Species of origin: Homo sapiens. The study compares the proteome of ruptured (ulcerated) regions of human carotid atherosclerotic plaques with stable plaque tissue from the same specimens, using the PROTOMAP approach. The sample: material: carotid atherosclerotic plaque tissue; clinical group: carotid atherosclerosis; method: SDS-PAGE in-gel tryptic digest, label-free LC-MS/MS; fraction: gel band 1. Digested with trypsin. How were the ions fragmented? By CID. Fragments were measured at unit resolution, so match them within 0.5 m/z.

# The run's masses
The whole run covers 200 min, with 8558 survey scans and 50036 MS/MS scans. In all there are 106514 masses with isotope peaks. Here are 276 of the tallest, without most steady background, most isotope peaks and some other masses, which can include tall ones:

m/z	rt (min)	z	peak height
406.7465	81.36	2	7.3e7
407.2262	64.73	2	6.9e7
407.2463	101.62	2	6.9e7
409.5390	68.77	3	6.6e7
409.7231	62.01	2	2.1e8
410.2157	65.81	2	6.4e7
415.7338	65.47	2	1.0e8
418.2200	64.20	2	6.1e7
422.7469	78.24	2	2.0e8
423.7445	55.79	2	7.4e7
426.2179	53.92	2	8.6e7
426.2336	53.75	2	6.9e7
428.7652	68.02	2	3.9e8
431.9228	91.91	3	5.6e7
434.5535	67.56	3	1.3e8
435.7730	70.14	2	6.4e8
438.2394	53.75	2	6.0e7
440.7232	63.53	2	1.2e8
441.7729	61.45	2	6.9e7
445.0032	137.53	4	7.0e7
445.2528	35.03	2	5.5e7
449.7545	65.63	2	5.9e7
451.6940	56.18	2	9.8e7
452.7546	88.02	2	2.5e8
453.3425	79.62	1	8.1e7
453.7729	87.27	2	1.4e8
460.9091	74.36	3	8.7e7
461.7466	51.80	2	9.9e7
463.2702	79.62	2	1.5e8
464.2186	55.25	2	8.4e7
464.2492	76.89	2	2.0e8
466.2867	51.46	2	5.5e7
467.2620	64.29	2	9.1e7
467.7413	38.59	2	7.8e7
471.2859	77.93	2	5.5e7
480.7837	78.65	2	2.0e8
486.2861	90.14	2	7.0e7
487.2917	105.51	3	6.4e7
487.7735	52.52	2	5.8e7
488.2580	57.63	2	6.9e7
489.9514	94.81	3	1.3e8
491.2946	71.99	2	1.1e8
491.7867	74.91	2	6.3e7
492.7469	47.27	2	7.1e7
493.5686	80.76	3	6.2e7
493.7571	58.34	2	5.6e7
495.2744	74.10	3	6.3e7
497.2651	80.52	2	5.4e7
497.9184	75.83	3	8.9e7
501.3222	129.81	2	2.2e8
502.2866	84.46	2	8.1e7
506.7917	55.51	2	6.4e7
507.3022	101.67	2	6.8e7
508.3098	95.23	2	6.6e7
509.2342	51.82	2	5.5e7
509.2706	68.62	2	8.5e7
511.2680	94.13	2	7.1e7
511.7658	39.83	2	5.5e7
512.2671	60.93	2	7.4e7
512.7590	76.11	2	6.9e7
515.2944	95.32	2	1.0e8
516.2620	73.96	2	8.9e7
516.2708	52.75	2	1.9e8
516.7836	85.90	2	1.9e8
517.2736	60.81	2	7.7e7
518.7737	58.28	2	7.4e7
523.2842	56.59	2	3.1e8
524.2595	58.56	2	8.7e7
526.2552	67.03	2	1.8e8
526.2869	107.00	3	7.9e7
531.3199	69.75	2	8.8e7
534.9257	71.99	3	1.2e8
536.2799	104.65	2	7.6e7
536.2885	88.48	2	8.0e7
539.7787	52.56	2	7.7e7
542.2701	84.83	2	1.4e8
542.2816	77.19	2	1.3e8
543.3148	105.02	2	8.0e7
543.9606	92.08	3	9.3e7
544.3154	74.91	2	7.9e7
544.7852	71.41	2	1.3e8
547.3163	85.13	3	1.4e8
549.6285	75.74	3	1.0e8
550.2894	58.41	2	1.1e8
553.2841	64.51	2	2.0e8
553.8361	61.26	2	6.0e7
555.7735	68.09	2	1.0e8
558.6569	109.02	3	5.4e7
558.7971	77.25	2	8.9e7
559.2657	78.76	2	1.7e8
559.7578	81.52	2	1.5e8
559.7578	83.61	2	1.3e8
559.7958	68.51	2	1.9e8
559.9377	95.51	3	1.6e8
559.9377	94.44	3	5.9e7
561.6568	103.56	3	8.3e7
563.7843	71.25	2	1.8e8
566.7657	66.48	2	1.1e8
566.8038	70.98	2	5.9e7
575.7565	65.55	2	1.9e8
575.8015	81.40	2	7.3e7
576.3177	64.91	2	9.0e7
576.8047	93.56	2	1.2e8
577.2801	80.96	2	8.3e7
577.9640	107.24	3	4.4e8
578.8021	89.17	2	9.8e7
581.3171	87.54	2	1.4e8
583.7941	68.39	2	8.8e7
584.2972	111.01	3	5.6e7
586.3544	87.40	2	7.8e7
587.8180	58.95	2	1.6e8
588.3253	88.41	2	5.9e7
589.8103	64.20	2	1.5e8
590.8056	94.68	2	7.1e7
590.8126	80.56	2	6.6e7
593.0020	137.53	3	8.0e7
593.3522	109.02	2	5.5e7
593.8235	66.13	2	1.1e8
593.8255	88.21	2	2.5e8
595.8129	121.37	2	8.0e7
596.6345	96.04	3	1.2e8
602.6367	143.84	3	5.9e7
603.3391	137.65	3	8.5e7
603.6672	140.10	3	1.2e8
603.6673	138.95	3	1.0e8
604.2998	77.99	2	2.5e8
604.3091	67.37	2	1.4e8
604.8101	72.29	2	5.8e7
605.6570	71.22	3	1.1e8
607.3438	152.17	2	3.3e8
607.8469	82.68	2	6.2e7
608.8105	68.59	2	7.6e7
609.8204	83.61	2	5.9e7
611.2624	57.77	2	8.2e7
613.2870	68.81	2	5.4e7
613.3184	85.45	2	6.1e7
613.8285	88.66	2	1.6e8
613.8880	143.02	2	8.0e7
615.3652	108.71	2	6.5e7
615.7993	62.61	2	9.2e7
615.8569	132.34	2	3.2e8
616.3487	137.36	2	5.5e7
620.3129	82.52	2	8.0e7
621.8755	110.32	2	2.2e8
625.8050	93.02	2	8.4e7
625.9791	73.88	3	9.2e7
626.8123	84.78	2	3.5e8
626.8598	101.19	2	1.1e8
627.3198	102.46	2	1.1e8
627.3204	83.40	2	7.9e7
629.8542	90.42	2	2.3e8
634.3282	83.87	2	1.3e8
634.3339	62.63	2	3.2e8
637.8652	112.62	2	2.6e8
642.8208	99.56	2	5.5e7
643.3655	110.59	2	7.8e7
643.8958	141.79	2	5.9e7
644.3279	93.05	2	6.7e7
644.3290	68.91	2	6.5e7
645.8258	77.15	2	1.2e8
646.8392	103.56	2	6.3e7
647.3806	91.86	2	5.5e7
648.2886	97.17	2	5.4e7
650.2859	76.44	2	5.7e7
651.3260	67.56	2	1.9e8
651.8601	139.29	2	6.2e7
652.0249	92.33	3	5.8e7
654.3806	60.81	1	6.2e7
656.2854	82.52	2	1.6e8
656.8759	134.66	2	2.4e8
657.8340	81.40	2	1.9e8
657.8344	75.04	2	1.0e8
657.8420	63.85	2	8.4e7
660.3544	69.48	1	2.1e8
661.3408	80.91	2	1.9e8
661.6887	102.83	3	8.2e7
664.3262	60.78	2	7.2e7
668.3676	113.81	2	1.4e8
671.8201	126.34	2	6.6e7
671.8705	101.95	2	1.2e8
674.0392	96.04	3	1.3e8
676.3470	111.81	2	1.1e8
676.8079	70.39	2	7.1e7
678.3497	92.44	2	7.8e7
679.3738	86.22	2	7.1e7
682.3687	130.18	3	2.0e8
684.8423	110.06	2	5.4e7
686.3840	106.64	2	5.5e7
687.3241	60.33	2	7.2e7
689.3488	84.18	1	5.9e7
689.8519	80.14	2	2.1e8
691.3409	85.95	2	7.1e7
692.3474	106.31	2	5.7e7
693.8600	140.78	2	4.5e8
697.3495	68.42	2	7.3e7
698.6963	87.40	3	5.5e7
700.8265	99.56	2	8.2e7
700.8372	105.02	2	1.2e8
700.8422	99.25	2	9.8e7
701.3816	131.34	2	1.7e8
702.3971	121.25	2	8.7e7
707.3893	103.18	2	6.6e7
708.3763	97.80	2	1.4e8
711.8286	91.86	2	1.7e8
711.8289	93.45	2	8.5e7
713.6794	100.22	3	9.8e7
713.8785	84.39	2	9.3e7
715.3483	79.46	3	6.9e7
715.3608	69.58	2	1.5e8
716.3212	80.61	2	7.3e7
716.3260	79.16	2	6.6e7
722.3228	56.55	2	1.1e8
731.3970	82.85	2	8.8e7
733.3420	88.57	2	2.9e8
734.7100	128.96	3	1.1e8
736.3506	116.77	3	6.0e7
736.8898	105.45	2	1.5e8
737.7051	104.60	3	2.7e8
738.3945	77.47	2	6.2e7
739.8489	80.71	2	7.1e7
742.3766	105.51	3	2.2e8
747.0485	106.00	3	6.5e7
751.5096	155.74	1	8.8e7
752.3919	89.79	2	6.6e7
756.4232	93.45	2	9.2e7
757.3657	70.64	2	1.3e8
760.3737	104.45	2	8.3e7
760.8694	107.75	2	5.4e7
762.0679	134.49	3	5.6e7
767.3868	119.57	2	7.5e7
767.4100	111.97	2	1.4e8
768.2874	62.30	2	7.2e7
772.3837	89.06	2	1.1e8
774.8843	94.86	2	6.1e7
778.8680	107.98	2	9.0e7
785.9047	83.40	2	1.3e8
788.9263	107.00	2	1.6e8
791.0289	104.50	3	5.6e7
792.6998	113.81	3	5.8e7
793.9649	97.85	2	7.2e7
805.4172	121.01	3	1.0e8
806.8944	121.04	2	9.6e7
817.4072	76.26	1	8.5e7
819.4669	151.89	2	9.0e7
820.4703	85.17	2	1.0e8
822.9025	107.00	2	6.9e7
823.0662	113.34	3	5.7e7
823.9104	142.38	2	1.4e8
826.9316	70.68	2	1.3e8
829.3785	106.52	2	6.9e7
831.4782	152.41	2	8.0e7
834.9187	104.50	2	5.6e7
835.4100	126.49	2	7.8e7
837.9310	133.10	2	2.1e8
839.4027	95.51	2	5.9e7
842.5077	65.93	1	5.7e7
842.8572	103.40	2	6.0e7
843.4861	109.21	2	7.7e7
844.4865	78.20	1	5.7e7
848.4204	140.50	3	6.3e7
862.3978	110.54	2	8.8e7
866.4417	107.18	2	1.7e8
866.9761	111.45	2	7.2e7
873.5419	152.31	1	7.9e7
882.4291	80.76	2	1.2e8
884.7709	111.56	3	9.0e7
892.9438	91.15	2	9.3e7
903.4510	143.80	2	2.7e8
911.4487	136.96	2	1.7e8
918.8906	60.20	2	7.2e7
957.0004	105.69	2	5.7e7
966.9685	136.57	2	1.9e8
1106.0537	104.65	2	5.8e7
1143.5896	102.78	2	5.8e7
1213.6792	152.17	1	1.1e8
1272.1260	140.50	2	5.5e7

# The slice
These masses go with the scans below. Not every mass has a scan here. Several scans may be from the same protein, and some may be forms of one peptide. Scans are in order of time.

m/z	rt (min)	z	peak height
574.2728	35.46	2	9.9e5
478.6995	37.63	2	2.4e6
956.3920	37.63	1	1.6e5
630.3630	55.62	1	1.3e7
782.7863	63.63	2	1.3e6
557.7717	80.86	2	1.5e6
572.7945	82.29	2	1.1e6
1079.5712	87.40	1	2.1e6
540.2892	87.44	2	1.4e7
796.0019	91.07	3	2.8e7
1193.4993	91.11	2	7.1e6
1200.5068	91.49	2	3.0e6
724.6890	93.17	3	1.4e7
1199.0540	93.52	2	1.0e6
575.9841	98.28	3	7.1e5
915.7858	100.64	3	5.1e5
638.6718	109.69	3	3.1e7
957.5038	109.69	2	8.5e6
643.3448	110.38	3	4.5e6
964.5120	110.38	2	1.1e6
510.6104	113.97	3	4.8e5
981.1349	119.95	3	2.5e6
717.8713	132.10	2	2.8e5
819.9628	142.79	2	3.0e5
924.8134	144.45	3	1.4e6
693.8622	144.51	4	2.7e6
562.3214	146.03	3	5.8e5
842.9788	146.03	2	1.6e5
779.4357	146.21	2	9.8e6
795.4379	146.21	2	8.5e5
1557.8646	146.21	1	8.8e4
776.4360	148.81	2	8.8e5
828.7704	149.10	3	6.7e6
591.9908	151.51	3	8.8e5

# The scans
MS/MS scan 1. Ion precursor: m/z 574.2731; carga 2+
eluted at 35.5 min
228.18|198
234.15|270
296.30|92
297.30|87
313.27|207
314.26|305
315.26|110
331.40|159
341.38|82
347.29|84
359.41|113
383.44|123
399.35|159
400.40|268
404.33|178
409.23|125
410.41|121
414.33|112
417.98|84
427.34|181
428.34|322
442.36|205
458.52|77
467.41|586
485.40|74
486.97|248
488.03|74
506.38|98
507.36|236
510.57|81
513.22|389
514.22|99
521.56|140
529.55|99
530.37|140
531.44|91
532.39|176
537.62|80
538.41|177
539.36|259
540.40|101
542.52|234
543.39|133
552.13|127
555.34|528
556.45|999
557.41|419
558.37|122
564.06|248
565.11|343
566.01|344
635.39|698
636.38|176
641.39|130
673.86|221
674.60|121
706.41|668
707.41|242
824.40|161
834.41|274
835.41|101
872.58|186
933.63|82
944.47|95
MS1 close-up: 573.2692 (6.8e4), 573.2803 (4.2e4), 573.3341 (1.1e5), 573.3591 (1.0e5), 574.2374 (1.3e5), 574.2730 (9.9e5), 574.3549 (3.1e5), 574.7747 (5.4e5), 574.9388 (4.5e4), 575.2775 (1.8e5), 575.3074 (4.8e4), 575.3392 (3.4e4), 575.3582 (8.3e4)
Peptide call: VDVQAGAC[Carbamidomethyl]E[Methyl]GK
Estimated probability: 90%
Assignments: 296.30 (b3-H2O), 314.26 (b3), 347.29 (y3), 414.33 (a4), 417.98 (y8²⁺), 442.36 (b4), 458.52 (y9-H2O²⁺), 467.41 (y9²⁺), 485.40 (a5), 507.36 (y4), 513.22 (b5), 514.22 (b5 M+1), 565.11 (precursor-H2O²⁺), 635.39 (y6), 636.38 (y6 M+1), 641.39 (b7), 706.41 (y7), 707.41 (y7 M+1), 834.41 (y8), 835.41 (y8 M+1), 933.63 (y9), 944.47 (b9)

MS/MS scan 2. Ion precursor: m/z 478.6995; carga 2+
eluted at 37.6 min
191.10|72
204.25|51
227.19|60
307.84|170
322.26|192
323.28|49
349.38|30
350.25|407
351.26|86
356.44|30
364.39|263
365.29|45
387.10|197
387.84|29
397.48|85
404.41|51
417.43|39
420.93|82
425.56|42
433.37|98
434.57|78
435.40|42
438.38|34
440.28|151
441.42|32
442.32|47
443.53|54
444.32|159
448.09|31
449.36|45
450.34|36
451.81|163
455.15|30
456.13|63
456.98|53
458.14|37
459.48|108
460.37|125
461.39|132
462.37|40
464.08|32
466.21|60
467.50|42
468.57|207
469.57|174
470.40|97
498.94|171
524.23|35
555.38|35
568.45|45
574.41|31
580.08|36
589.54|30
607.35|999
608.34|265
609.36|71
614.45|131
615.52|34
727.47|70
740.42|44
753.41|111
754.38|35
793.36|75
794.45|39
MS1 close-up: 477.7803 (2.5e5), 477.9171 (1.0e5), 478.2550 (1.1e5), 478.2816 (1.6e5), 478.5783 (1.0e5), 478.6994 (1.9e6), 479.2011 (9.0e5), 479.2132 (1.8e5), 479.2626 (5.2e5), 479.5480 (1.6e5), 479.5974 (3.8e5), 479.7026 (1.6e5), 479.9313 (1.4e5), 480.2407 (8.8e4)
Peptide call: YWC[Propionamide]NDGK
Estimated probability: 90%
Assignments: 204.25 (y2), 322.26 (a2), 350.25 (b2), 351.26 (b2 M+1), 397.48 (y6²⁺), 433.37 (y4), 524.23 (b3), 607.35 (y5), 608.34 (y5 M+1), 753.41 (b5), 754.38 (b5 M+1)

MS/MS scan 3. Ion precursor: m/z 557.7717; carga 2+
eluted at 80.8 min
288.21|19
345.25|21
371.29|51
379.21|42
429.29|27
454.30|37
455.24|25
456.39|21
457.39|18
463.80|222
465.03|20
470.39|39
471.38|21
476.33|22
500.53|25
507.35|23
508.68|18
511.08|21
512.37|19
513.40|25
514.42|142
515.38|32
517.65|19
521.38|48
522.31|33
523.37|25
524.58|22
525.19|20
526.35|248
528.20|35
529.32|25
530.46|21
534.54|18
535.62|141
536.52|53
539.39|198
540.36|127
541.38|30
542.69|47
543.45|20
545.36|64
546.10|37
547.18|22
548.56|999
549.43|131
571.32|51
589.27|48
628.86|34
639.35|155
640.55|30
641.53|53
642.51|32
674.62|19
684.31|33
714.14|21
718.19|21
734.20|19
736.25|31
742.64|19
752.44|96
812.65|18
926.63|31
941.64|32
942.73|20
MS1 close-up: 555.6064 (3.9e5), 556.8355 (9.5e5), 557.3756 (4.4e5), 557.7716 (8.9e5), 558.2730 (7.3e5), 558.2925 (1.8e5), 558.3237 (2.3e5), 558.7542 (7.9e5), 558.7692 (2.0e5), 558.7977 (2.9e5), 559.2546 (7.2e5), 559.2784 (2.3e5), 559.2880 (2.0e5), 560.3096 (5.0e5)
Peptide call: TSC[Propionamide]LLFM[Oxidation]GR
Estimated probability: 90%
Assignments: 379.21 (y3), 463.80 (y7²⁺), 476.33 (b4), 526.35 (y4), 548.56 (precursor-H2O²⁺), 571.32 (b5-H2O), 589.27 (b5), 639.35 (y5), 752.44 (y6)

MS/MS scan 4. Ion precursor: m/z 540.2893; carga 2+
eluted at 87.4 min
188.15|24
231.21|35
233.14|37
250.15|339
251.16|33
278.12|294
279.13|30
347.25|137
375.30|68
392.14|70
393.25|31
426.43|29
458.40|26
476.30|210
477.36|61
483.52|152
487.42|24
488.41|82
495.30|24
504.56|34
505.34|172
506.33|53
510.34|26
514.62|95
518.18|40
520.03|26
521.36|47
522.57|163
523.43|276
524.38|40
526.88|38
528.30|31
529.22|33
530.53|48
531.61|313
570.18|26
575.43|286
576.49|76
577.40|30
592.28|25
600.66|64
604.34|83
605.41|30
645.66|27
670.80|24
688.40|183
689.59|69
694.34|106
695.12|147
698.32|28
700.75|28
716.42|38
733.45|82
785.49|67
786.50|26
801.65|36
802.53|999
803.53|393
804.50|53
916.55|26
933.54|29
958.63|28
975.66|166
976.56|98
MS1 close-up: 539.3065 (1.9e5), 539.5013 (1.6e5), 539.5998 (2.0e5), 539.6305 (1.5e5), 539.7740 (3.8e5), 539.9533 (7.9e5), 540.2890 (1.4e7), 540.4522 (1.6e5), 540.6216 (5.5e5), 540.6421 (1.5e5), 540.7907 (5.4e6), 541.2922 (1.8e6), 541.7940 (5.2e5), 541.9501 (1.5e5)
Peptide call: NYNLVESLK
Estimated probability: 99%
Assignments: 250.15 (a2), 278.12 (b2), 347.25 (y3), 375.30 (b3-NH3), 392.14 (b3), 476.30 (y4), 483.52 (y8²⁺), 505.34 (b4), 506.33 (b4 M+1), 531.61 (precursor-H2O²⁺), 575.43 (y5), 576.49 (y5 M+1), 604.34 (b5), 605.41 (b5 M+1), 688.40 (y6), 689.59 (y6 M+1), 716.42 (b6-NH3), 733.45 (b6), 785.49 (y7-NH3), 786.50 (y7-NH3 M+1), 802.53 (y7), 803.53 (y7 M+1), 916.55 (b8-NH3), 933.54 (b8)

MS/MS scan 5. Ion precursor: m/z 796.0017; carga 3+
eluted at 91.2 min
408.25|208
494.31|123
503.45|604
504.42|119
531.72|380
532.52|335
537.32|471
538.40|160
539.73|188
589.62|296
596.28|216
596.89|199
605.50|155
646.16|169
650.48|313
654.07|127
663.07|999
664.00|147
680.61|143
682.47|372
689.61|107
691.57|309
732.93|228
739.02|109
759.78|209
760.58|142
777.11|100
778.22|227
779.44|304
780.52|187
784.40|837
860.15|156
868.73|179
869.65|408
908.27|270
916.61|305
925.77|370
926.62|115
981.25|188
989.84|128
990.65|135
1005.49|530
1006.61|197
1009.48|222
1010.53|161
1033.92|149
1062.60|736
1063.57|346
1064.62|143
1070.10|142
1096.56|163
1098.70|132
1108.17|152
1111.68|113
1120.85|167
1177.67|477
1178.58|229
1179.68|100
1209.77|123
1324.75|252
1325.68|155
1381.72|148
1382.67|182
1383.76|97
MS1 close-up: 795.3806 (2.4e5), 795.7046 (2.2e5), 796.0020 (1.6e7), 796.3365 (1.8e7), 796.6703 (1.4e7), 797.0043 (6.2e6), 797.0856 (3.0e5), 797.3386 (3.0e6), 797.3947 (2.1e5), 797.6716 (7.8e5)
Peptide call: ATFGC[Carbamidomethyl]HDGYSLDGPEEIEC[Carbamidomethyl]TK
Estimated probability: 99%
Assignments: 408.25 (y3), 503.45 (y8²⁺), 537.32 (y4 or b5), 589.62 (y10²⁺), 605.50 (b11²⁺), 646.16 (y11²⁺), 650.48 (y5), 654.07 (b12-H2O²⁺), 663.07 (b12²⁺), 682.47 (b13-H2O²⁺), 689.61 (y12²⁺), 691.57 (b13²⁺), 739.02 (y19³⁺), 779.44 (y6), 780.52 (y6 M+1), 860.15 (b16-H2O²⁺), 916.61 (b17-H2O²⁺ or y16-H2O²⁺), 925.77 (y16²⁺ or b17²⁺), 981.25 (b18-H2O²⁺), 1005.49 (y8 or y17²⁺), 1009.48 (b9), 1010.53 (b9 M+1), 1033.92 (y18²⁺), 1062.60 (y9), 1063.57 (y9 M+1), 1070.10 (b19²⁺), 1096.56 (b10), 1098.70 (y19-H2O²⁺), 1111.68 (b20-H2O²⁺), 1120.85 (b20²⁺), 1177.67 (y10), 1178.58 (y10 M+1), 1324.75 (b12), 1325.68 (b12 M+1), 1381.72 (b13)

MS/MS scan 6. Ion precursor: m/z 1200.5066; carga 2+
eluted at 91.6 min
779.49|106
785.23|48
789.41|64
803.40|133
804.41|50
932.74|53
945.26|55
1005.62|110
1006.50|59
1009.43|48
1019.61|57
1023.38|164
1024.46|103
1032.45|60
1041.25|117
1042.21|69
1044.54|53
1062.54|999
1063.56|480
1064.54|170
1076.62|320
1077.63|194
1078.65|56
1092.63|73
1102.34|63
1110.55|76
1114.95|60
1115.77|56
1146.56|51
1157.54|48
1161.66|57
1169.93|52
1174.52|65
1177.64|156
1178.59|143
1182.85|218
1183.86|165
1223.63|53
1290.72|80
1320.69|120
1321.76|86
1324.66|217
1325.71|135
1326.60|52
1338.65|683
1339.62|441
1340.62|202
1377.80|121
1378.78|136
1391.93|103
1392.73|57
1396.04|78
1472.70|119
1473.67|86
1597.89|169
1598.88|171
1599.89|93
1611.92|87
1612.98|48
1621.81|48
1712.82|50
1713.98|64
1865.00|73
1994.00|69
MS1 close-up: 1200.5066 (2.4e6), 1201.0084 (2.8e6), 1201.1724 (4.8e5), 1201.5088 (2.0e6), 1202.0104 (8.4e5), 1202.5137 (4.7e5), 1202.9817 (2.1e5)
Compared with scan 5, the neutral mass is about 14.02 Da heavier. The peaks in common include that scan's y6, y9 and y10. Shifted by that mass, divided by the ion's charge: that scan's b9 to 1023.38, b10 to 1110.55, b12 to 1338.65, y18²⁺ to 1041.25.
Peptide call: ATFGC[Propionamide]HDGYSLDGPEEIEC[Carbamidomethyl]TK
Estimated probability: 70%
Assignments: 779.49 (y6), 803.40 (b7), 804.41 (b7 M+1), 1005.62 (y8), 1023.38 (b9), 1024.46 (b9 M+1), 1041.25 (y18²⁺), 1044.54 (y9-H2O), 1062.54 (y9), 1063.56 (y9 M+1), 1092.63 (b10-H2O), 1110.55 (b10), 1177.64 (y10), 1178.59 (y10 M+1), 1223.63 (b11), 1290.72 (y11), 1320.69 (b12-H2O), 1321.76 (b12-H2O M+1), 1338.65 (b12), 1339.62 (b12 M+1), 1377.80 (y12), 1597.89 (y14), 1598.88 (y14 M+1), 1621.81 (b15), 1712.82 (y15), 1713.98 (y15 M+1)

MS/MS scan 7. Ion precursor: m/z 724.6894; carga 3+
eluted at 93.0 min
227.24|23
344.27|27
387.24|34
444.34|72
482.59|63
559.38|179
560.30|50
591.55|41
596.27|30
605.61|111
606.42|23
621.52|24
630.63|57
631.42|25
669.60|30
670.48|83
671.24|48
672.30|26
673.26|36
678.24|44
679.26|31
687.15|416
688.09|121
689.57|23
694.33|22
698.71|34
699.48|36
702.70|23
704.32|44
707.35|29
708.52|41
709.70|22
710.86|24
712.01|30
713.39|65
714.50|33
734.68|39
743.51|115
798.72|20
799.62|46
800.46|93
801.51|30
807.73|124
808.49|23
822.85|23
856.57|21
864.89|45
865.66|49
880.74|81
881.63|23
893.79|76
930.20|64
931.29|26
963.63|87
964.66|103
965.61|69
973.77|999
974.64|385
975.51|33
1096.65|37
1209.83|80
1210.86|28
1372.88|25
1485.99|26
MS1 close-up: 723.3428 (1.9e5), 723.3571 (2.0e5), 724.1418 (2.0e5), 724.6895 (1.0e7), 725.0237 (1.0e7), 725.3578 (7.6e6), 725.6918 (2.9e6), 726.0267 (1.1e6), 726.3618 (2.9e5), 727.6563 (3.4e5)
Peptide call: LISVDTEHSNIYLQN[Deamidated]GPDR
Estimated probability: 90%
Assignments: 227.24 (b2), 344.27 (y6²⁺), 387.24 (y3), 444.34 (y4), 559.38 (y5), 560.30 (y5 M+1), 605.61 (b11²⁺), 670.48 (y6-NH3), 743.51 (b13²⁺), 800.46 (y7), 801.51 (y7 M+1), 807.73 (b14²⁺), 880.74 (y15²⁺), 893.79 (b16²⁺), 930.20 (y16²⁺), 963.63 (y8), 964.66 (y17-H2O²⁺ or b9-H2O), 973.77 (y17²⁺), 1096.65 (b10), 1209.83 (b11), 1210.86 (b11 M+1), 1372.88 (b12), 1485.99 (b13)

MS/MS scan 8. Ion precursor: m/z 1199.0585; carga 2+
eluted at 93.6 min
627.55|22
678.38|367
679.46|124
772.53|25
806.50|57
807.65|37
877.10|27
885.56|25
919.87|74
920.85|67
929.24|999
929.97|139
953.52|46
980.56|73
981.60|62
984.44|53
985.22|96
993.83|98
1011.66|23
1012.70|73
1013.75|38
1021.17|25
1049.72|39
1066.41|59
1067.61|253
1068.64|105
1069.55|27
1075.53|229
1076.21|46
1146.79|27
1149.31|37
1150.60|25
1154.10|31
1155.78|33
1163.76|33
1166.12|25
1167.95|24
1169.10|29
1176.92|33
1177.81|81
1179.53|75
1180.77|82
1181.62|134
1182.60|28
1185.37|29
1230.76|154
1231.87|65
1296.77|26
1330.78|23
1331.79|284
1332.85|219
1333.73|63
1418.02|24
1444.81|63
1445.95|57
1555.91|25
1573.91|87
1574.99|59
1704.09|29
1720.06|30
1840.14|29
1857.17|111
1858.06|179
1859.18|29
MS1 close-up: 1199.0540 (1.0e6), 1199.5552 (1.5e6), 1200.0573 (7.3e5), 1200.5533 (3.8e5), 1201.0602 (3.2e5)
Peptide call: TFYEPGEEITYSC[Propionamide]KPGYVSR
Estimated probability: 75%
Assignments: 678.38 (y6), 679.46 (y6 M+1), 929.24 (y16²⁺), 953.52 (b8), 980.56 (y8), 993.83 (y17²⁺), 1067.61 (y9), 1068.64 (y9 M+1), 1230.76 (y10), 1231.87 (y10 M+1), 1330.78 (b11), 1331.79 (y11), 1332.85 (y11 M+1), 1444.81 (y12), 1445.95 (y12 M+1), 1555.91 (y13-H2O), 1573.91 (y13), 1574.99 (y13 M+1), 1857.17 (y16)

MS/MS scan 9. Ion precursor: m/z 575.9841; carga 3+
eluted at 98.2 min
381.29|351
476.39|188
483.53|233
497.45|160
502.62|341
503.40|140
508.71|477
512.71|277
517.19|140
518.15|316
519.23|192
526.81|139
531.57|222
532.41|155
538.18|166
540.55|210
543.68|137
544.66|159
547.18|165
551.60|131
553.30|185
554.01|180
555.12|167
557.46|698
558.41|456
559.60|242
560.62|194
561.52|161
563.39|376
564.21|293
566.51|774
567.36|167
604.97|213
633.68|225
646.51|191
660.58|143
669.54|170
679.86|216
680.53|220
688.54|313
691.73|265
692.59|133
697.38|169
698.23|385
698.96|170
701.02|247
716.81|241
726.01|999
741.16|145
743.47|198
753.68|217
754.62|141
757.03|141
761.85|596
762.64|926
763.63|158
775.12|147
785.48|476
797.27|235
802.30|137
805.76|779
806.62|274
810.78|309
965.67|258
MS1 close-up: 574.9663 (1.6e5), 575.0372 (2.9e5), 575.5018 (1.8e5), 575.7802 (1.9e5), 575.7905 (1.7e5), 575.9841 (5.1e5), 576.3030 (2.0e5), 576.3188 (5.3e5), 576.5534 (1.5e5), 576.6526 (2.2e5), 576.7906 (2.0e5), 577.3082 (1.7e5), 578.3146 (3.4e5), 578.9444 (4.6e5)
Compared with scan 4, this peptide measures about 646.37 Da heavier. The peaks in common include that scan's y4, y6 and y8²⁺.
Peptide call: FKLEKN[Deamidated]YNLVESLK
Estimated probability: 95%
Assignments: 381.29 (b6²⁺), 476.39 (y4), 483.53 (y8²⁺), 604.97 (y10²⁺), 646.51 (b5), 669.54 (y11²⁺), 688.54 (y6), 726.01 (y12²⁺), 743.47 (b6-H2O), 965.67 (y8)

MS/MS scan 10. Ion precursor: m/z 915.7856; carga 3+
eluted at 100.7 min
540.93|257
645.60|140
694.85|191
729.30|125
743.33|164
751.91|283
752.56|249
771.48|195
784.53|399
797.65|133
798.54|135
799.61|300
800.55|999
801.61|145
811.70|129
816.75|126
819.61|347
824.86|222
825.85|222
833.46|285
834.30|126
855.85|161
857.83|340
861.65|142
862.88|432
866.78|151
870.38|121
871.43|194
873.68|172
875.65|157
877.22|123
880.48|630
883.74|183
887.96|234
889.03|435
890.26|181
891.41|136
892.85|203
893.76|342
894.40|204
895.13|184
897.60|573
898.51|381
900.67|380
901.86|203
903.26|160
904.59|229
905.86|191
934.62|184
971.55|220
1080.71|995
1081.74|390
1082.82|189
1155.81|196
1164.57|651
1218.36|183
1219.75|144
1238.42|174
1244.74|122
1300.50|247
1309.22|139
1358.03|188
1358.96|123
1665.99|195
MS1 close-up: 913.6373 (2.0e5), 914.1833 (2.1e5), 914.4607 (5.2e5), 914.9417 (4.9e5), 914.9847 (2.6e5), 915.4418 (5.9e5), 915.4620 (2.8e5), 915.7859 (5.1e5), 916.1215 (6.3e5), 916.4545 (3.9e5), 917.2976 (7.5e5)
Peptide call: C[Propionamide]PFPSRPDNGFVNYPAKPTLYYK
Estimated probability: 35%
Assignments: 540.93 (y9²⁺), 645.60 (b11²⁺), 694.85 (b12²⁺), 729.30 (y12²⁺), 751.91 (b13²⁺), 784.53 (y6), 833.46 (b14²⁺), 857.83 (y22³⁺), 887.96 (y15²⁺), 971.55 (b8), 1080.71 (y9), 1081.74 (y9 M+1), 1164.57 (y20²⁺), 1300.50 (b22²⁺), 1665.99 (b14)

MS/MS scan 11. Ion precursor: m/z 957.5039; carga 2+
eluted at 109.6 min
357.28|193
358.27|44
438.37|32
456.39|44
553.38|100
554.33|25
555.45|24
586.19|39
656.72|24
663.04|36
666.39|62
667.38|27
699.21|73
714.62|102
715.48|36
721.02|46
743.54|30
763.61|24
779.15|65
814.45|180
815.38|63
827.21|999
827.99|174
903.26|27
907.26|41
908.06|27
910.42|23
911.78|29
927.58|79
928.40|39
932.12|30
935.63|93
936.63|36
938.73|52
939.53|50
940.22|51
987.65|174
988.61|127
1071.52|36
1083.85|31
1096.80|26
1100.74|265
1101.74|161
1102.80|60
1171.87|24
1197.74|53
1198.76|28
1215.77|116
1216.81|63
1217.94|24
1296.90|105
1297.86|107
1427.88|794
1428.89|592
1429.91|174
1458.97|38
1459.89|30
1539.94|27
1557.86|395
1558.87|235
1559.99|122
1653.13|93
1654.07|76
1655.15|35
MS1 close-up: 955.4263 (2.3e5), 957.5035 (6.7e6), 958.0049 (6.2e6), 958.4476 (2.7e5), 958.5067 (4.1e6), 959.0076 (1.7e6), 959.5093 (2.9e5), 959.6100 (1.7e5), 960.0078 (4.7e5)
Peptide call: TC[Carbamidomethyl]PKPDDLPFSTVVPLK
Estimated probability: 99%
Assignments: 357.28 (y3), 358.27 (y3 M+1), 438.37 (y4-H2O), 456.39 (y4), 555.45 (y5), 714.62 (y13²⁺), 743.54 (y7), 814.45 (b7), 815.38 (b7 M+1), 827.21 (y15²⁺), 907.26 (y16²⁺), 910.42 (b8-NH3), 927.58 (b8), 928.40 (b8 M+1), 987.65 (y9), 988.61 (y9 M+1), 1100.74 (y10), 1101.74 (y10 M+1), 1197.74 (y11-H2O), 1215.77 (y11), 1216.81 (y11 M+1), 1427.88 (y13), 1428.89 (y13 M+1), 1539.94 (b14-H2O), 1557.86 (b14), 1558.87 (b14 M+1), 1653.13 (y15), 1654.07 (y15 M+1)

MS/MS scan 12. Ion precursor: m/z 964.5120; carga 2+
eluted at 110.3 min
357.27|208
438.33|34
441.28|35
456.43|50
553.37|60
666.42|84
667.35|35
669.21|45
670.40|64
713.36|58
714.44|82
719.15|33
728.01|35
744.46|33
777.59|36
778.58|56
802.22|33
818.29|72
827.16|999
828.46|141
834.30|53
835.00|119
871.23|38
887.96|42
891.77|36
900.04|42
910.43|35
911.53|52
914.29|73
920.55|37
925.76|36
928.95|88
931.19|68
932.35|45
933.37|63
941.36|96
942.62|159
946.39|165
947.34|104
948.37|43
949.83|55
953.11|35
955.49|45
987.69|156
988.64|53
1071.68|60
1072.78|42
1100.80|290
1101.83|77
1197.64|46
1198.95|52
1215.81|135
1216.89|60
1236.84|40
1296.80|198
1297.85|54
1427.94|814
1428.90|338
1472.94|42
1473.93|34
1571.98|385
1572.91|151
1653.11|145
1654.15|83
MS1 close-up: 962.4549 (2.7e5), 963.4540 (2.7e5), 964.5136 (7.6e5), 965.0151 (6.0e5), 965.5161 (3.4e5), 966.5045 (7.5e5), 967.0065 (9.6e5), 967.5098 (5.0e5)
Relative to scan 11, the neutral mass is about 14.02 Da heavier. Shared peaks include that scan's y4, y9, y10, y11, y13, y13²⁺, y15 and y15²⁺. Moved by the same mass, divided by the ion's charge: scan 11's b7 to 828.46, b8 to 941.36, b14 to 1571.98, y16²⁺ to 914.29.
Peptide call: TC[Propionamide]PKPDDLPFSTVVPLK
Estimated probability: 90%
Assignments: 357.27 (y3), 438.33 (y4-H2O), 456.43 (y4), 713.36 (b6), 714.44 (y13²⁺), 778.58 (y14²⁺), 827.16 (y15²⁺), 828.46 (b7), 835.00 (b15²⁺), 914.29 (y16²⁺), 941.36 (b8), 987.69 (y9), 988.64 (y9 M+1), 1100.80 (y10), 1101.83 (y10 M+1), 1197.64 (y11-H2O), 1215.81 (y11), 1216.89 (y11 M+1), 1427.94 (y13), 1428.90 (y13 M+1), 1472.94 (b13), 1473.93 (b13 M+1), 1571.98 (b14), 1572.91 (b14 M+1), 1653.11 (y15), 1654.15 (y15 M+1)

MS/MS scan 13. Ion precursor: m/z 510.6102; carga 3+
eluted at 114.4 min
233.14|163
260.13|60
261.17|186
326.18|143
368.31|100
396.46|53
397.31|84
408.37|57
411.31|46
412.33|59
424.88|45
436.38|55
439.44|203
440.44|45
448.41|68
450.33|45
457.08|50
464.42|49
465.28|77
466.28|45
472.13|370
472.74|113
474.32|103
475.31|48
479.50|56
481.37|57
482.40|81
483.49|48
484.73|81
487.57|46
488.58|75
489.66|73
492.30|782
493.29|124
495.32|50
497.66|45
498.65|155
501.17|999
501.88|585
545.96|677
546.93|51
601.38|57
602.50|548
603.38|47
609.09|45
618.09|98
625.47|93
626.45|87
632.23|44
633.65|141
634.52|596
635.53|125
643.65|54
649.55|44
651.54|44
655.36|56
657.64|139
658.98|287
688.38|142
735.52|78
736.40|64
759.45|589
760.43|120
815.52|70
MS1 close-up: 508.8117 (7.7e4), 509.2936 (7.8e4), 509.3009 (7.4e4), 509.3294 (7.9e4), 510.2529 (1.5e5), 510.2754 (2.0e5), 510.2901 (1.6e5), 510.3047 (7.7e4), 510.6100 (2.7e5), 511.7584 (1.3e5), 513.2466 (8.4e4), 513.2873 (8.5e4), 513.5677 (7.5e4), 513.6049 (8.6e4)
Peptide call: no reliable match

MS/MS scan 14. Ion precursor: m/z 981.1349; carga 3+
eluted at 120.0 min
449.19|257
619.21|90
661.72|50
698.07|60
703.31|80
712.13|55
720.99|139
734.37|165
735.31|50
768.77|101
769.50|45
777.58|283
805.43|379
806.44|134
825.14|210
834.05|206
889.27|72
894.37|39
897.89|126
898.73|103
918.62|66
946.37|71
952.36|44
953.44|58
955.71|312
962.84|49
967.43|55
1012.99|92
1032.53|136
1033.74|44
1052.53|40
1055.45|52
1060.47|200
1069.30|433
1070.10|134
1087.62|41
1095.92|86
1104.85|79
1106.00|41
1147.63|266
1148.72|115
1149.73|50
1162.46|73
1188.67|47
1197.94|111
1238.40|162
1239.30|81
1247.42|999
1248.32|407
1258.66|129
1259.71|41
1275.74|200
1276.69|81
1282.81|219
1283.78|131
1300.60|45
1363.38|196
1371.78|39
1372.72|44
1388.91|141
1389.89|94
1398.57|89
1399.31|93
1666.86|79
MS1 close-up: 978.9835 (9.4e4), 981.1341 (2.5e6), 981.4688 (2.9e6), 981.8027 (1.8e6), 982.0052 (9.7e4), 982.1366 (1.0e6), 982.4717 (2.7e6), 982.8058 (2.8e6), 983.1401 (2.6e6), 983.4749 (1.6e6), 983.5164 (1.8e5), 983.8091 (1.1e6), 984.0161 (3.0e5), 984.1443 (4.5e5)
Peptide call: TPGAVNAC[Propionamide]HLSC[Carbamidomethyl]SALLQDNIADAVAC[Carbamidomethyl]AK
Estimated probability: 60%
Assignments: 449.19 (y4), 619.21 (y6), 720.99 (b14²⁺), 734.37 (y7), 735.31 (y7 M+1), 777.58 (b15²⁺), 805.43 (y8), 806.44 (y8 M+1), 825.14 (b16-H2O²⁺), 834.05 (b16²⁺), 897.89 (b17²⁺), 918.62 (y9), 955.71 (b18²⁺), 1032.53 (y10), 1069.30 (b20²⁺), 1104.85 (b21²⁺), 1147.63 (y11), 1148.72 (y11 M+1), 1162.46 (b22²⁺), 1188.67 (b23-H2O²⁺), 1197.94 (b23²⁺), 1238.40 (b24-H2O²⁺), 1247.42 (b24²⁺), 1258.66 (y23²⁺ or y12-NH3), 1275.74 (y12), 1276.69 (y12 M+1), 1282.81 (b25²⁺ or b12), 1371.78 (y13-NH3), 1388.91 (y13), 1389.89 (y13 M+1), 1398.57 (b27²⁺), 1666.86 (b16)

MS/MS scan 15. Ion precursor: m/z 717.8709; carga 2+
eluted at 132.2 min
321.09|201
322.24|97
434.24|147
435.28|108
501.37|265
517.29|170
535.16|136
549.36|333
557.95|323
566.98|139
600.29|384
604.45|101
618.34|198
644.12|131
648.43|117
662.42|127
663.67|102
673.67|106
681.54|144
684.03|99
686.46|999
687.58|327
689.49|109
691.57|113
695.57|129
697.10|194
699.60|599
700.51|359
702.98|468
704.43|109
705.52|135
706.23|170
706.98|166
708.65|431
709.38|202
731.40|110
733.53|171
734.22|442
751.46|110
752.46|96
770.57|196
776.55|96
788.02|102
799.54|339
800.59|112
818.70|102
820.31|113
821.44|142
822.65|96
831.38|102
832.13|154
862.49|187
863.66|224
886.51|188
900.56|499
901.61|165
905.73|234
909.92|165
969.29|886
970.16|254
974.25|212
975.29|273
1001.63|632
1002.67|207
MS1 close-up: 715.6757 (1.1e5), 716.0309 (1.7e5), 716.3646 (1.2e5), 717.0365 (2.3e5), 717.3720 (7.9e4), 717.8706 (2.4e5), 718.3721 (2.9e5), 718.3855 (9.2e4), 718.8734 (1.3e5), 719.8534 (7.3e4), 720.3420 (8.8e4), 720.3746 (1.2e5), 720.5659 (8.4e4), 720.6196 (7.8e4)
Peptide call: [Formyl]-YEITTIHNLFR
Estimated probability: 85%
Assignments: 321.09 (b2), 322.24 (y2), 434.24 (b3), 517.29 (b4-H2O), 535.16 (b4), 549.36 (y4), 557.95 (y9²⁺), 618.34 (b5-H2O), 686.46 (y5), 687.58 (y5 M+1), 708.65 (precursor-H2O²⁺), 731.40 (b6-H2O), 799.54 (y6), 800.59 (y6 M+1), 886.51 (b7), 900.56 (y7), 901.61 (y7 M+1), 1001.63 (y8), 1002.67 (y8 M+1)

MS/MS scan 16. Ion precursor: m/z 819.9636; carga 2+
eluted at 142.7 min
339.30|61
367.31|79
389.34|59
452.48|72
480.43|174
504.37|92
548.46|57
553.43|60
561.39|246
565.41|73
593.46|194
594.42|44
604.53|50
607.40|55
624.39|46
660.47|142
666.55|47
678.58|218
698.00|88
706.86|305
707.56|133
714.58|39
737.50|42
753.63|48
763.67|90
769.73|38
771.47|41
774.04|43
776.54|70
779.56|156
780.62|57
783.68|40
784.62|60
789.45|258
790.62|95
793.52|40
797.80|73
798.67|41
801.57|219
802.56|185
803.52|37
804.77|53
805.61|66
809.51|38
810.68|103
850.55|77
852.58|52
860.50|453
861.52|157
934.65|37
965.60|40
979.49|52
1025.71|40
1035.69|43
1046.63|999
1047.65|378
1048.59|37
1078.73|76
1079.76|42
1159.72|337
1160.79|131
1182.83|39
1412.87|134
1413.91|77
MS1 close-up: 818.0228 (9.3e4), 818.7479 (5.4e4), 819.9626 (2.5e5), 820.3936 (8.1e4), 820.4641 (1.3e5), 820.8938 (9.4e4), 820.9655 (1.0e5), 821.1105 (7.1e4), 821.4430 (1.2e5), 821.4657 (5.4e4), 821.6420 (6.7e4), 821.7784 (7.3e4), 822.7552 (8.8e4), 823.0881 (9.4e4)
Peptide call: ILGPVIWAEVGDTIR
Estimated probability: 99%
Assignments: 389.34 (y3), 452.48 (a5), 480.43 (b5), 504.37 (y4), 561.39 (y5), 565.41 (a6), 593.46 (b6), 594.42 (b6 M+1), 660.47 (y6), 678.58 (y12²⁺), 698.00 (y13-H2O²⁺), 706.86 (y13²⁺), 763.67 (y14²⁺), 771.47 (y7-H2O), 779.56 (b7), 780.62 (b7 M+1), 789.45 (y7), 790.62 (y7 M+1), 850.55 (b8), 860.50 (y8), 861.52 (y8 M+1), 1046.63 (y9), 1047.65 (y9 M+1), 1078.73 (b10), 1079.76 (b10 M+1), 1159.72 (y10), 1160.79 (y10 M+1), 1412.87 (y13), 1413.91 (y13 M+1)

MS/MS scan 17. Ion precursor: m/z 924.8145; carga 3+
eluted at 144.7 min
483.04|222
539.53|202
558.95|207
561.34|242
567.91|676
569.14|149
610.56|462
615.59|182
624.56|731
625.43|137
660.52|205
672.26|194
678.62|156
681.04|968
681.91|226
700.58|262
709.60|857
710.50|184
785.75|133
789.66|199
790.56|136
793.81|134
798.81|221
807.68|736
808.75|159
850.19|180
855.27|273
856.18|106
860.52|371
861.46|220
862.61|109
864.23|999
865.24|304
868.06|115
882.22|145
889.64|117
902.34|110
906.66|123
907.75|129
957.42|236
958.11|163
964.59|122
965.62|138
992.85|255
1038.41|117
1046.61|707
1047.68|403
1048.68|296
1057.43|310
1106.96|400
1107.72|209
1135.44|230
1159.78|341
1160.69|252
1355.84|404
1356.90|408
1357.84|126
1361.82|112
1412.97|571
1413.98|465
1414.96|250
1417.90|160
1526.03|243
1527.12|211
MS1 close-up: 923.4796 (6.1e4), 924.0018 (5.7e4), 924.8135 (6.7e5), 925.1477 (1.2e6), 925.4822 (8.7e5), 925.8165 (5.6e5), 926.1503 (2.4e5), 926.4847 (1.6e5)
Relative to scan 16, this peptide measures about 1133.51 Da heavier. Recurring here: scan 16's y5, y6, y8, y9, y10, y12²⁺ and y13.
Peptide call: ERGPEEEHLGILGPVIWAEVGDTIR
Estimated probability: 99%
Assignments: 483.04 (b8²⁺), 539.53 (b9²⁺), 561.34 (y5), 567.91 (b10²⁺), 624.56 (b11²⁺), 660.52 (y6), 678.62 (y12²⁺), 681.04 (b12²⁺), 700.58 (b13-H2O²⁺), 709.60 (b13²⁺), 807.68 (b15²⁺), 855.27 (b16-H2O²⁺), 860.52 (y8), 861.46 (y8 M+1), 864.23 (b16²⁺), 882.22 (y24³⁺), 957.42 (b17²⁺), 964.59 (b8), 992.85 (b18²⁺), 1038.41 (y19²⁺), 1046.61 (y9), 1047.68 (y9 M+1), 1057.43 (b19²⁺), 1106.96 (b20²⁺), 1135.44 (b21²⁺), 1159.78 (y10), 1160.69 (y10 M+1), 1355.84 (y12), 1356.90 (y12 M+1), 1412.97 (y13), 1413.98 (y13 M+1), 1417.90 (b13), 1526.03 (y14), 1527.12 (y14 M+1)

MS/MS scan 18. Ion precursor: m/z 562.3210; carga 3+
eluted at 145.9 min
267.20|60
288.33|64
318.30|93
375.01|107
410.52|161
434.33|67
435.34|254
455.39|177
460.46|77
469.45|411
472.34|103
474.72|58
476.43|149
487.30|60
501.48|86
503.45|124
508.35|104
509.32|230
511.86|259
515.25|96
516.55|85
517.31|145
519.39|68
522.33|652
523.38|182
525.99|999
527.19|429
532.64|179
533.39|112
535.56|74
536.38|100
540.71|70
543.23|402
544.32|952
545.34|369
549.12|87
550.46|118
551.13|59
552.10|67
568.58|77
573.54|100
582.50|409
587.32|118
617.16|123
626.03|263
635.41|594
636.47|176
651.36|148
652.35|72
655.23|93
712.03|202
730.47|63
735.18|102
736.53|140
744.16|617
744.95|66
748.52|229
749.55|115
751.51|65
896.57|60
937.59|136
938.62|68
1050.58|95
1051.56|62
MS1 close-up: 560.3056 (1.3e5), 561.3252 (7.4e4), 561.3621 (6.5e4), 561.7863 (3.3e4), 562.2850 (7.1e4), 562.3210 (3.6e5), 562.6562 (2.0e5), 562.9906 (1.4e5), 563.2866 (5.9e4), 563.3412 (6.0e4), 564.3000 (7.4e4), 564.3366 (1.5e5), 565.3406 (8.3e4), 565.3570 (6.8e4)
Peptide call: VVSTHNLWLLSFLR
Estimated probability: 99%
Assignments: 288.33 (y2), 318.30 (y5²⁺), 375.01 (y6²⁺), 435.34 (y3), 460.46 (b8-H2O²⁺), 469.45 (b8²⁺), 522.33 (y4), 523.38 (y4 M+1), 525.99 (b9²⁺), 573.54 (b10-H2O²⁺), 582.50 (b10²⁺), 626.03 (b11²⁺), 635.41 (y5), 636.47 (y5 M+1), 730.47 (y6-H2O), 744.16 (y12²⁺), 748.52 (y6), 749.55 (y6 M+1), 751.51 (b7), 937.59 (b8), 938.62 (b8 M+1), 1050.58 (b9), 1051.56 (b9 M+1)

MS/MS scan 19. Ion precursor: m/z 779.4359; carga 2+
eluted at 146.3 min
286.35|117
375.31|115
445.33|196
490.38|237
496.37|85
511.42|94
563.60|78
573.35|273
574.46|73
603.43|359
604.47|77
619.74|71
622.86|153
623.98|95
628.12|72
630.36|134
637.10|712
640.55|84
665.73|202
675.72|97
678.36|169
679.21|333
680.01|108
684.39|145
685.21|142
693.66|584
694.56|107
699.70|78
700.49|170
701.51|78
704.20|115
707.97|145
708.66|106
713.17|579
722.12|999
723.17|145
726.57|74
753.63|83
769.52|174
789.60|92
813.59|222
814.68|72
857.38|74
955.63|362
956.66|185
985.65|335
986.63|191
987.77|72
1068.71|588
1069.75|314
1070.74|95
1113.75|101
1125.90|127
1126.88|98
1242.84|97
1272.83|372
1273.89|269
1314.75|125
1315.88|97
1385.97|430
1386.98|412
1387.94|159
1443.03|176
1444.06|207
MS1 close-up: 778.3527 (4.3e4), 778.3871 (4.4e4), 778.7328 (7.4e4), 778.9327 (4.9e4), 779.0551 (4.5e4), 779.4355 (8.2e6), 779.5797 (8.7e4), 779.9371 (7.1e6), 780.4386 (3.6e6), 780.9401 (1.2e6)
Peptide call: TTIEKPVWLGFLGP
Estimated probability: 99%
Assignments: 286.35 (y3), 445.33 (b4), 490.38 (y5), 563.60 (b10²⁺), 573.35 (b5), 574.46 (b5 M+1), 603.43 (y6), 604.47 (y6 M+1), 628.12 (b11-H2O²⁺), 637.10 (b11²⁺), 693.66 (b12²⁺), 722.12 (b13²⁺), 769.52 (b7), 789.60 (y7), 955.63 (b8), 956.66 (b8 M+1), 985.65 (y9), 986.63 (y9 M+1), 1068.71 (b9), 1069.75 (b9 M+1), 1113.75 (y10), 1242.84 (y11), 1272.83 (b11), 1273.89 (b11 M+1), 1385.97 (b12), 1386.98 (b12 M+1), 1443.03 (b13)

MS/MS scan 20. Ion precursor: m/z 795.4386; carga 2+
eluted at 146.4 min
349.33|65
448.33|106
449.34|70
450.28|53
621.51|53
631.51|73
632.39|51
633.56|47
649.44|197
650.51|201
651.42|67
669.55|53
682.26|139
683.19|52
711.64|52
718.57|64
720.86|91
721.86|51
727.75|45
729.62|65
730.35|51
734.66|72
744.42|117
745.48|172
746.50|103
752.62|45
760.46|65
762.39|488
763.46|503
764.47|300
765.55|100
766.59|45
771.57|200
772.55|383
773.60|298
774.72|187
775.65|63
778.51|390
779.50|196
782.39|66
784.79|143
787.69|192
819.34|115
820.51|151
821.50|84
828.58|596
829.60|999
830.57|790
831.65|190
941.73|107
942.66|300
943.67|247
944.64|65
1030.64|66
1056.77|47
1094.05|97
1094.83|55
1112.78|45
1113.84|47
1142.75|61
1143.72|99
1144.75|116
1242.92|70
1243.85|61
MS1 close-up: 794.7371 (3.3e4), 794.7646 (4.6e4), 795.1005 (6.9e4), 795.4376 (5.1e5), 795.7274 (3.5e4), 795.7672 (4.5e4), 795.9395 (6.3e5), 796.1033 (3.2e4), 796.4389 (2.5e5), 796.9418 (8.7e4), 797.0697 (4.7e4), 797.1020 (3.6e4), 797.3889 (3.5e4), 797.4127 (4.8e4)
Peptide call: DLYSGLIGPLIVC[Carbamidomethyl]R[Methyl]
Estimated probability: 40%
Assignments: 349.33 (y2), 448.33 (y3), 631.51 (b6-H2O), 649.44 (b6), 744.42 (b7-H2O), 762.39 (b7), 771.57 (y6), 828.58 (y7), 941.73 (y8), 1142.75 (b11)

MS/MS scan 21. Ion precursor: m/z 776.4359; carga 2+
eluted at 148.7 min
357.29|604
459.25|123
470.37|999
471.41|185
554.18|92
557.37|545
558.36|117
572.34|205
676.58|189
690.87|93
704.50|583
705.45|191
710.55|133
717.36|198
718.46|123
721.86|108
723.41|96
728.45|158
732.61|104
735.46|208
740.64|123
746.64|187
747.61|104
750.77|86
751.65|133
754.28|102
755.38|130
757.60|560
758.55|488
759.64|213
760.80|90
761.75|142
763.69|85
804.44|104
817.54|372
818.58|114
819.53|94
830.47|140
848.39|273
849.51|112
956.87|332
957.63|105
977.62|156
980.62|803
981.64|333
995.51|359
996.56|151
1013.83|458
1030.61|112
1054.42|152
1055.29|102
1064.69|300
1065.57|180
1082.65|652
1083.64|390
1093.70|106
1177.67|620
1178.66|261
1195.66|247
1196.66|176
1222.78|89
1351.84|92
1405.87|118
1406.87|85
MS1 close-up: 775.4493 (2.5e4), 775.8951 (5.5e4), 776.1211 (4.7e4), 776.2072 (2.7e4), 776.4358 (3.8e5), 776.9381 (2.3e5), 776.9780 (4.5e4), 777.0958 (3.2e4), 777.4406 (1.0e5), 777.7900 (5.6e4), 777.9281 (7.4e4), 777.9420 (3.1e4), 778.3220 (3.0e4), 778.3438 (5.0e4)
Peptide call: SLEEIYLFSLPIK
Estimated probability: 99%
Assignments: 357.29 (y3), 459.25 (b4), 470.37 (y4), 471.41 (y4 M+1), 557.37 (y5), 558.36 (y5 M+1), 572.34 (b5), 676.58 (y11²⁺), 704.50 (y6), 705.45 (y6 M+1), 717.36 (b6-H2O), 735.46 (b6), 817.54 (y7), 818.58 (y7 M+1), 830.47 (b7-H2O), 848.39 (b7), 849.51 (b7 M+1), 977.62 (b8-H2O), 980.62 (y8), 981.64 (y8 M+1), 995.51 (b8), 996.56 (b8 M+1), 1082.65 (b9), 1083.64 (b9 M+1), 1093.70 (y9), 1177.67 (b10-H2O), 1178.66 (b10-H2O M+1), 1195.66 (b10), 1196.66 (b10 M+1), 1222.78 (y10), 1351.84 (y11), 1405.87 (b12), 1406.87 (b12 M+1)

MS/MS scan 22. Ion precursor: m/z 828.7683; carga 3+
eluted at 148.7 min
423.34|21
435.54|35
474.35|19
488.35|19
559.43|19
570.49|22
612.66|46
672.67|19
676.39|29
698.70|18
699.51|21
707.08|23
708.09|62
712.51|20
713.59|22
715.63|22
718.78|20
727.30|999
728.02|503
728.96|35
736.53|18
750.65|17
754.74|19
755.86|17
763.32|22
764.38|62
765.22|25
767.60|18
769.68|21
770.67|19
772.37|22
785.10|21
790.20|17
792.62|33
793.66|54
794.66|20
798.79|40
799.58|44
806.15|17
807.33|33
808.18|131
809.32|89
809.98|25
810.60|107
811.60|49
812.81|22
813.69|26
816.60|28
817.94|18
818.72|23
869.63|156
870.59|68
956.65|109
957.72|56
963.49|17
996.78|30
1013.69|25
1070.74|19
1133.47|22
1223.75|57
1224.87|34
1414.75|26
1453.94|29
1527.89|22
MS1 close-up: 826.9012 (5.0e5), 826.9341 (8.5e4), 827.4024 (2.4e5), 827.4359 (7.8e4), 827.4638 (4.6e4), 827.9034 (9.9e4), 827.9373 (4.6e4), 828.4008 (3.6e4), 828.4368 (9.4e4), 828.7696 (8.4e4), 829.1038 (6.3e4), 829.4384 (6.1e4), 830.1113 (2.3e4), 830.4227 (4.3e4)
Peptide call: VTASDPLDTLGSEGALSPGGVASLLR isolated at M+1
Estimated probability: 40%
Assignments: 435.54 (y9²⁺), 474.35 (b5), 715.63 (y7), 727.30 (y16-H2O²⁺), 792.62 (y17²⁺), 808.18 (b17²⁺), 869.63 (y9), 870.59 (y9 M+1), 956.65 (y10), 957.72 (y10 M+1), 1013.69 (b10), 1414.75 (b15), 1527.89 (b16)

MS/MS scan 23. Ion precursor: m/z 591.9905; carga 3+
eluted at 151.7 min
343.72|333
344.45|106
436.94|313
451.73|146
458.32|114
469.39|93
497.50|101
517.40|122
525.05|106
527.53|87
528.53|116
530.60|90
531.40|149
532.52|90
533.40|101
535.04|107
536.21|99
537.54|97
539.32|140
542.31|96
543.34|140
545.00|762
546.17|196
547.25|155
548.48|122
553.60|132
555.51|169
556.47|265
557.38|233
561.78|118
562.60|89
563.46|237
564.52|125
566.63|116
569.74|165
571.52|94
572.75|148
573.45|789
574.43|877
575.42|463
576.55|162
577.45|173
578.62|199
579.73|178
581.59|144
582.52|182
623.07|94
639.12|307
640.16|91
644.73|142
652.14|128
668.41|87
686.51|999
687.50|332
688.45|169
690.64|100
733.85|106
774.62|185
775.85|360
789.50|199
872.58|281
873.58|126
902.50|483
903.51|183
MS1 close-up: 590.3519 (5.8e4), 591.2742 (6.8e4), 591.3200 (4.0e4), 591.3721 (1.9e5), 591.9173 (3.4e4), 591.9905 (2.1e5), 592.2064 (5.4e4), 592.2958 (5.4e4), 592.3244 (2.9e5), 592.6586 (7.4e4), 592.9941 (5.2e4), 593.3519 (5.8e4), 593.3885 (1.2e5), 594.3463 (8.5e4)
Peptide call: FIC[Carbamidomethyl]PLTGLWPIN[Deamidated]TLK
Estimated probability: 45%
Assignments: 343.72 (y6²⁺), 436.94 (y7²⁺), 545.00 (b9²⁺), 572.75 (y10²⁺), 686.51 (y6), 687.50 (y6 M+1), 789.50 (b7), 872.58 (y7), 873.58 (y7 M+1), 902.50 (b8), 903.51 (b8 M+1)

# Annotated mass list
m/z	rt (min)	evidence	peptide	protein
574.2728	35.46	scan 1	VDVQAGAC[Carbamidomethyl]E[Methyl]GK	C4A (or a close relative)
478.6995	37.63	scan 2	YWC[Propionamide]NDGK	LYZ
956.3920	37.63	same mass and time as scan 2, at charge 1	YWC[Propionamide]NDGK	LYZ
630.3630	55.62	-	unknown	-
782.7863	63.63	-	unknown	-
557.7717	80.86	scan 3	TSC[Propionamide]LLFM[Oxidation]GR	SERPIND1
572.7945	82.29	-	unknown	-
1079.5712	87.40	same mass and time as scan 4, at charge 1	NYNLVESLK	SERPIND1
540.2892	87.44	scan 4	NYNLVESLK	SERPIND1
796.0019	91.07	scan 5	ATFGC[Carbamidomethyl]HDGYSLDGPEEIEC[Carbamidomethyl]TK	APOH
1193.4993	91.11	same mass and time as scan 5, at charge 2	ATFGC[Carbamidomethyl]HDGYSLDGPEEIEC[Carbamidomethyl]TK	APOH
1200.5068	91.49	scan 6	ATFGC[Propionamide]HDGYSLDGPEEIEC[Carbamidomethyl]TK (uncertain)	APOH, if the peptide is right
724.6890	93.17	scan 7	LISVDTEHSNIYLQN[Deamidated]GPDR	CP
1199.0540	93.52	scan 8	TFYEPGEEITYSC[Propionamide]KPGYVSR (uncertain)	APOH, if the peptide is right
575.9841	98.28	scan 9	FKLEKN[Deamidated]YNLVESLK	SERPIND1
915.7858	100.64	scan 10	C[Propionamide]PFPSRPDNGFVNYPAKPTLYYK (only a guess)	APOH, if the peptide is right
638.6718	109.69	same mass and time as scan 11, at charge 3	TC[Carbamidomethyl]PKPDDLPFSTVVPLK	APOH
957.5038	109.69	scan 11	TC[Carbamidomethyl]PKPDDLPFSTVVPLK	APOH
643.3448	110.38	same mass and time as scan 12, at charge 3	TC[Propionamide]PKPDDLPFSTVVPLK	APOH
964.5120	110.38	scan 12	TC[Propionamide]PKPDDLPFSTVVPLK	APOH
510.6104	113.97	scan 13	unknown	-
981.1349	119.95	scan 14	TPGAVNAC[Propionamide]HLSC[Carbamidomethyl]SALLQDNIADAVAC[Carbamidomethyl]AK (uncertain)	LYZ, if the peptide is right
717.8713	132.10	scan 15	[Formyl]-YEITTIHNLFR	SERPIND1
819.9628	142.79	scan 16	ILGPVIWAEVGDTIR	CP
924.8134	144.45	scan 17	ERGPEEEHLGILGPVIWAEVGDTIR	CP
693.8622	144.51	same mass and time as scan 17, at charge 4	ERGPEEEHLGILGPVIWAEVGDTIR	CP
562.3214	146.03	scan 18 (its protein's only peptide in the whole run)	VVSTHNLWLLSFLR	TREM2 (rests on one peptide)
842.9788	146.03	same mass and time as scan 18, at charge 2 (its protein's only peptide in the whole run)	VVSTHNLWLLSFLR	TREM2 (rests on one peptide)
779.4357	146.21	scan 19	TTIEKPVWLGFLGP	CP
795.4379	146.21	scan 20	DLYSGLIGPLIVC[Carbamidomethyl]R[Methyl] (only a guess)	CP, if the peptide is right
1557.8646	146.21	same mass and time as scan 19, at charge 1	TTIEKPVWLGFLGP	CP
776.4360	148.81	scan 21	SLEEIYLFSLPIK	RPS2
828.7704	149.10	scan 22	VTASDPLDTLGSEGALSPGGVASLLR isolated at M+1 (only a guess)	C4A (or a close relative), if the peptide is right
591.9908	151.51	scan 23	FIC[Carbamidomethyl]PLTGLWPIN[Deamidated]TLK (only a guess)	APOH, if the peptide is right

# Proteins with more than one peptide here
- Scans 3, 4, 9 and 15: 4 peptides of Heparin cofactor 2 (SERPIND1, P05546). These scans cover residues 193-203, 397-410 and 484-492 of its 499 residues.
- Scans 5, 11 and 12: 2 peptides of Beta-2-glycoprotein 1 (APOH, P02749). These scans cover residues 22-38 and 230-250 of its 345 residues. Scans 6, 8, 10 and 23 may belong here too.
- Scans 7, 16, 17 and 19: 4 peptides of Ceruloplasmin (CP, P00450). These scans cover residues 44-62, 82-95 and 438-462 of its 1065 residues. Scan 20 may belong here too.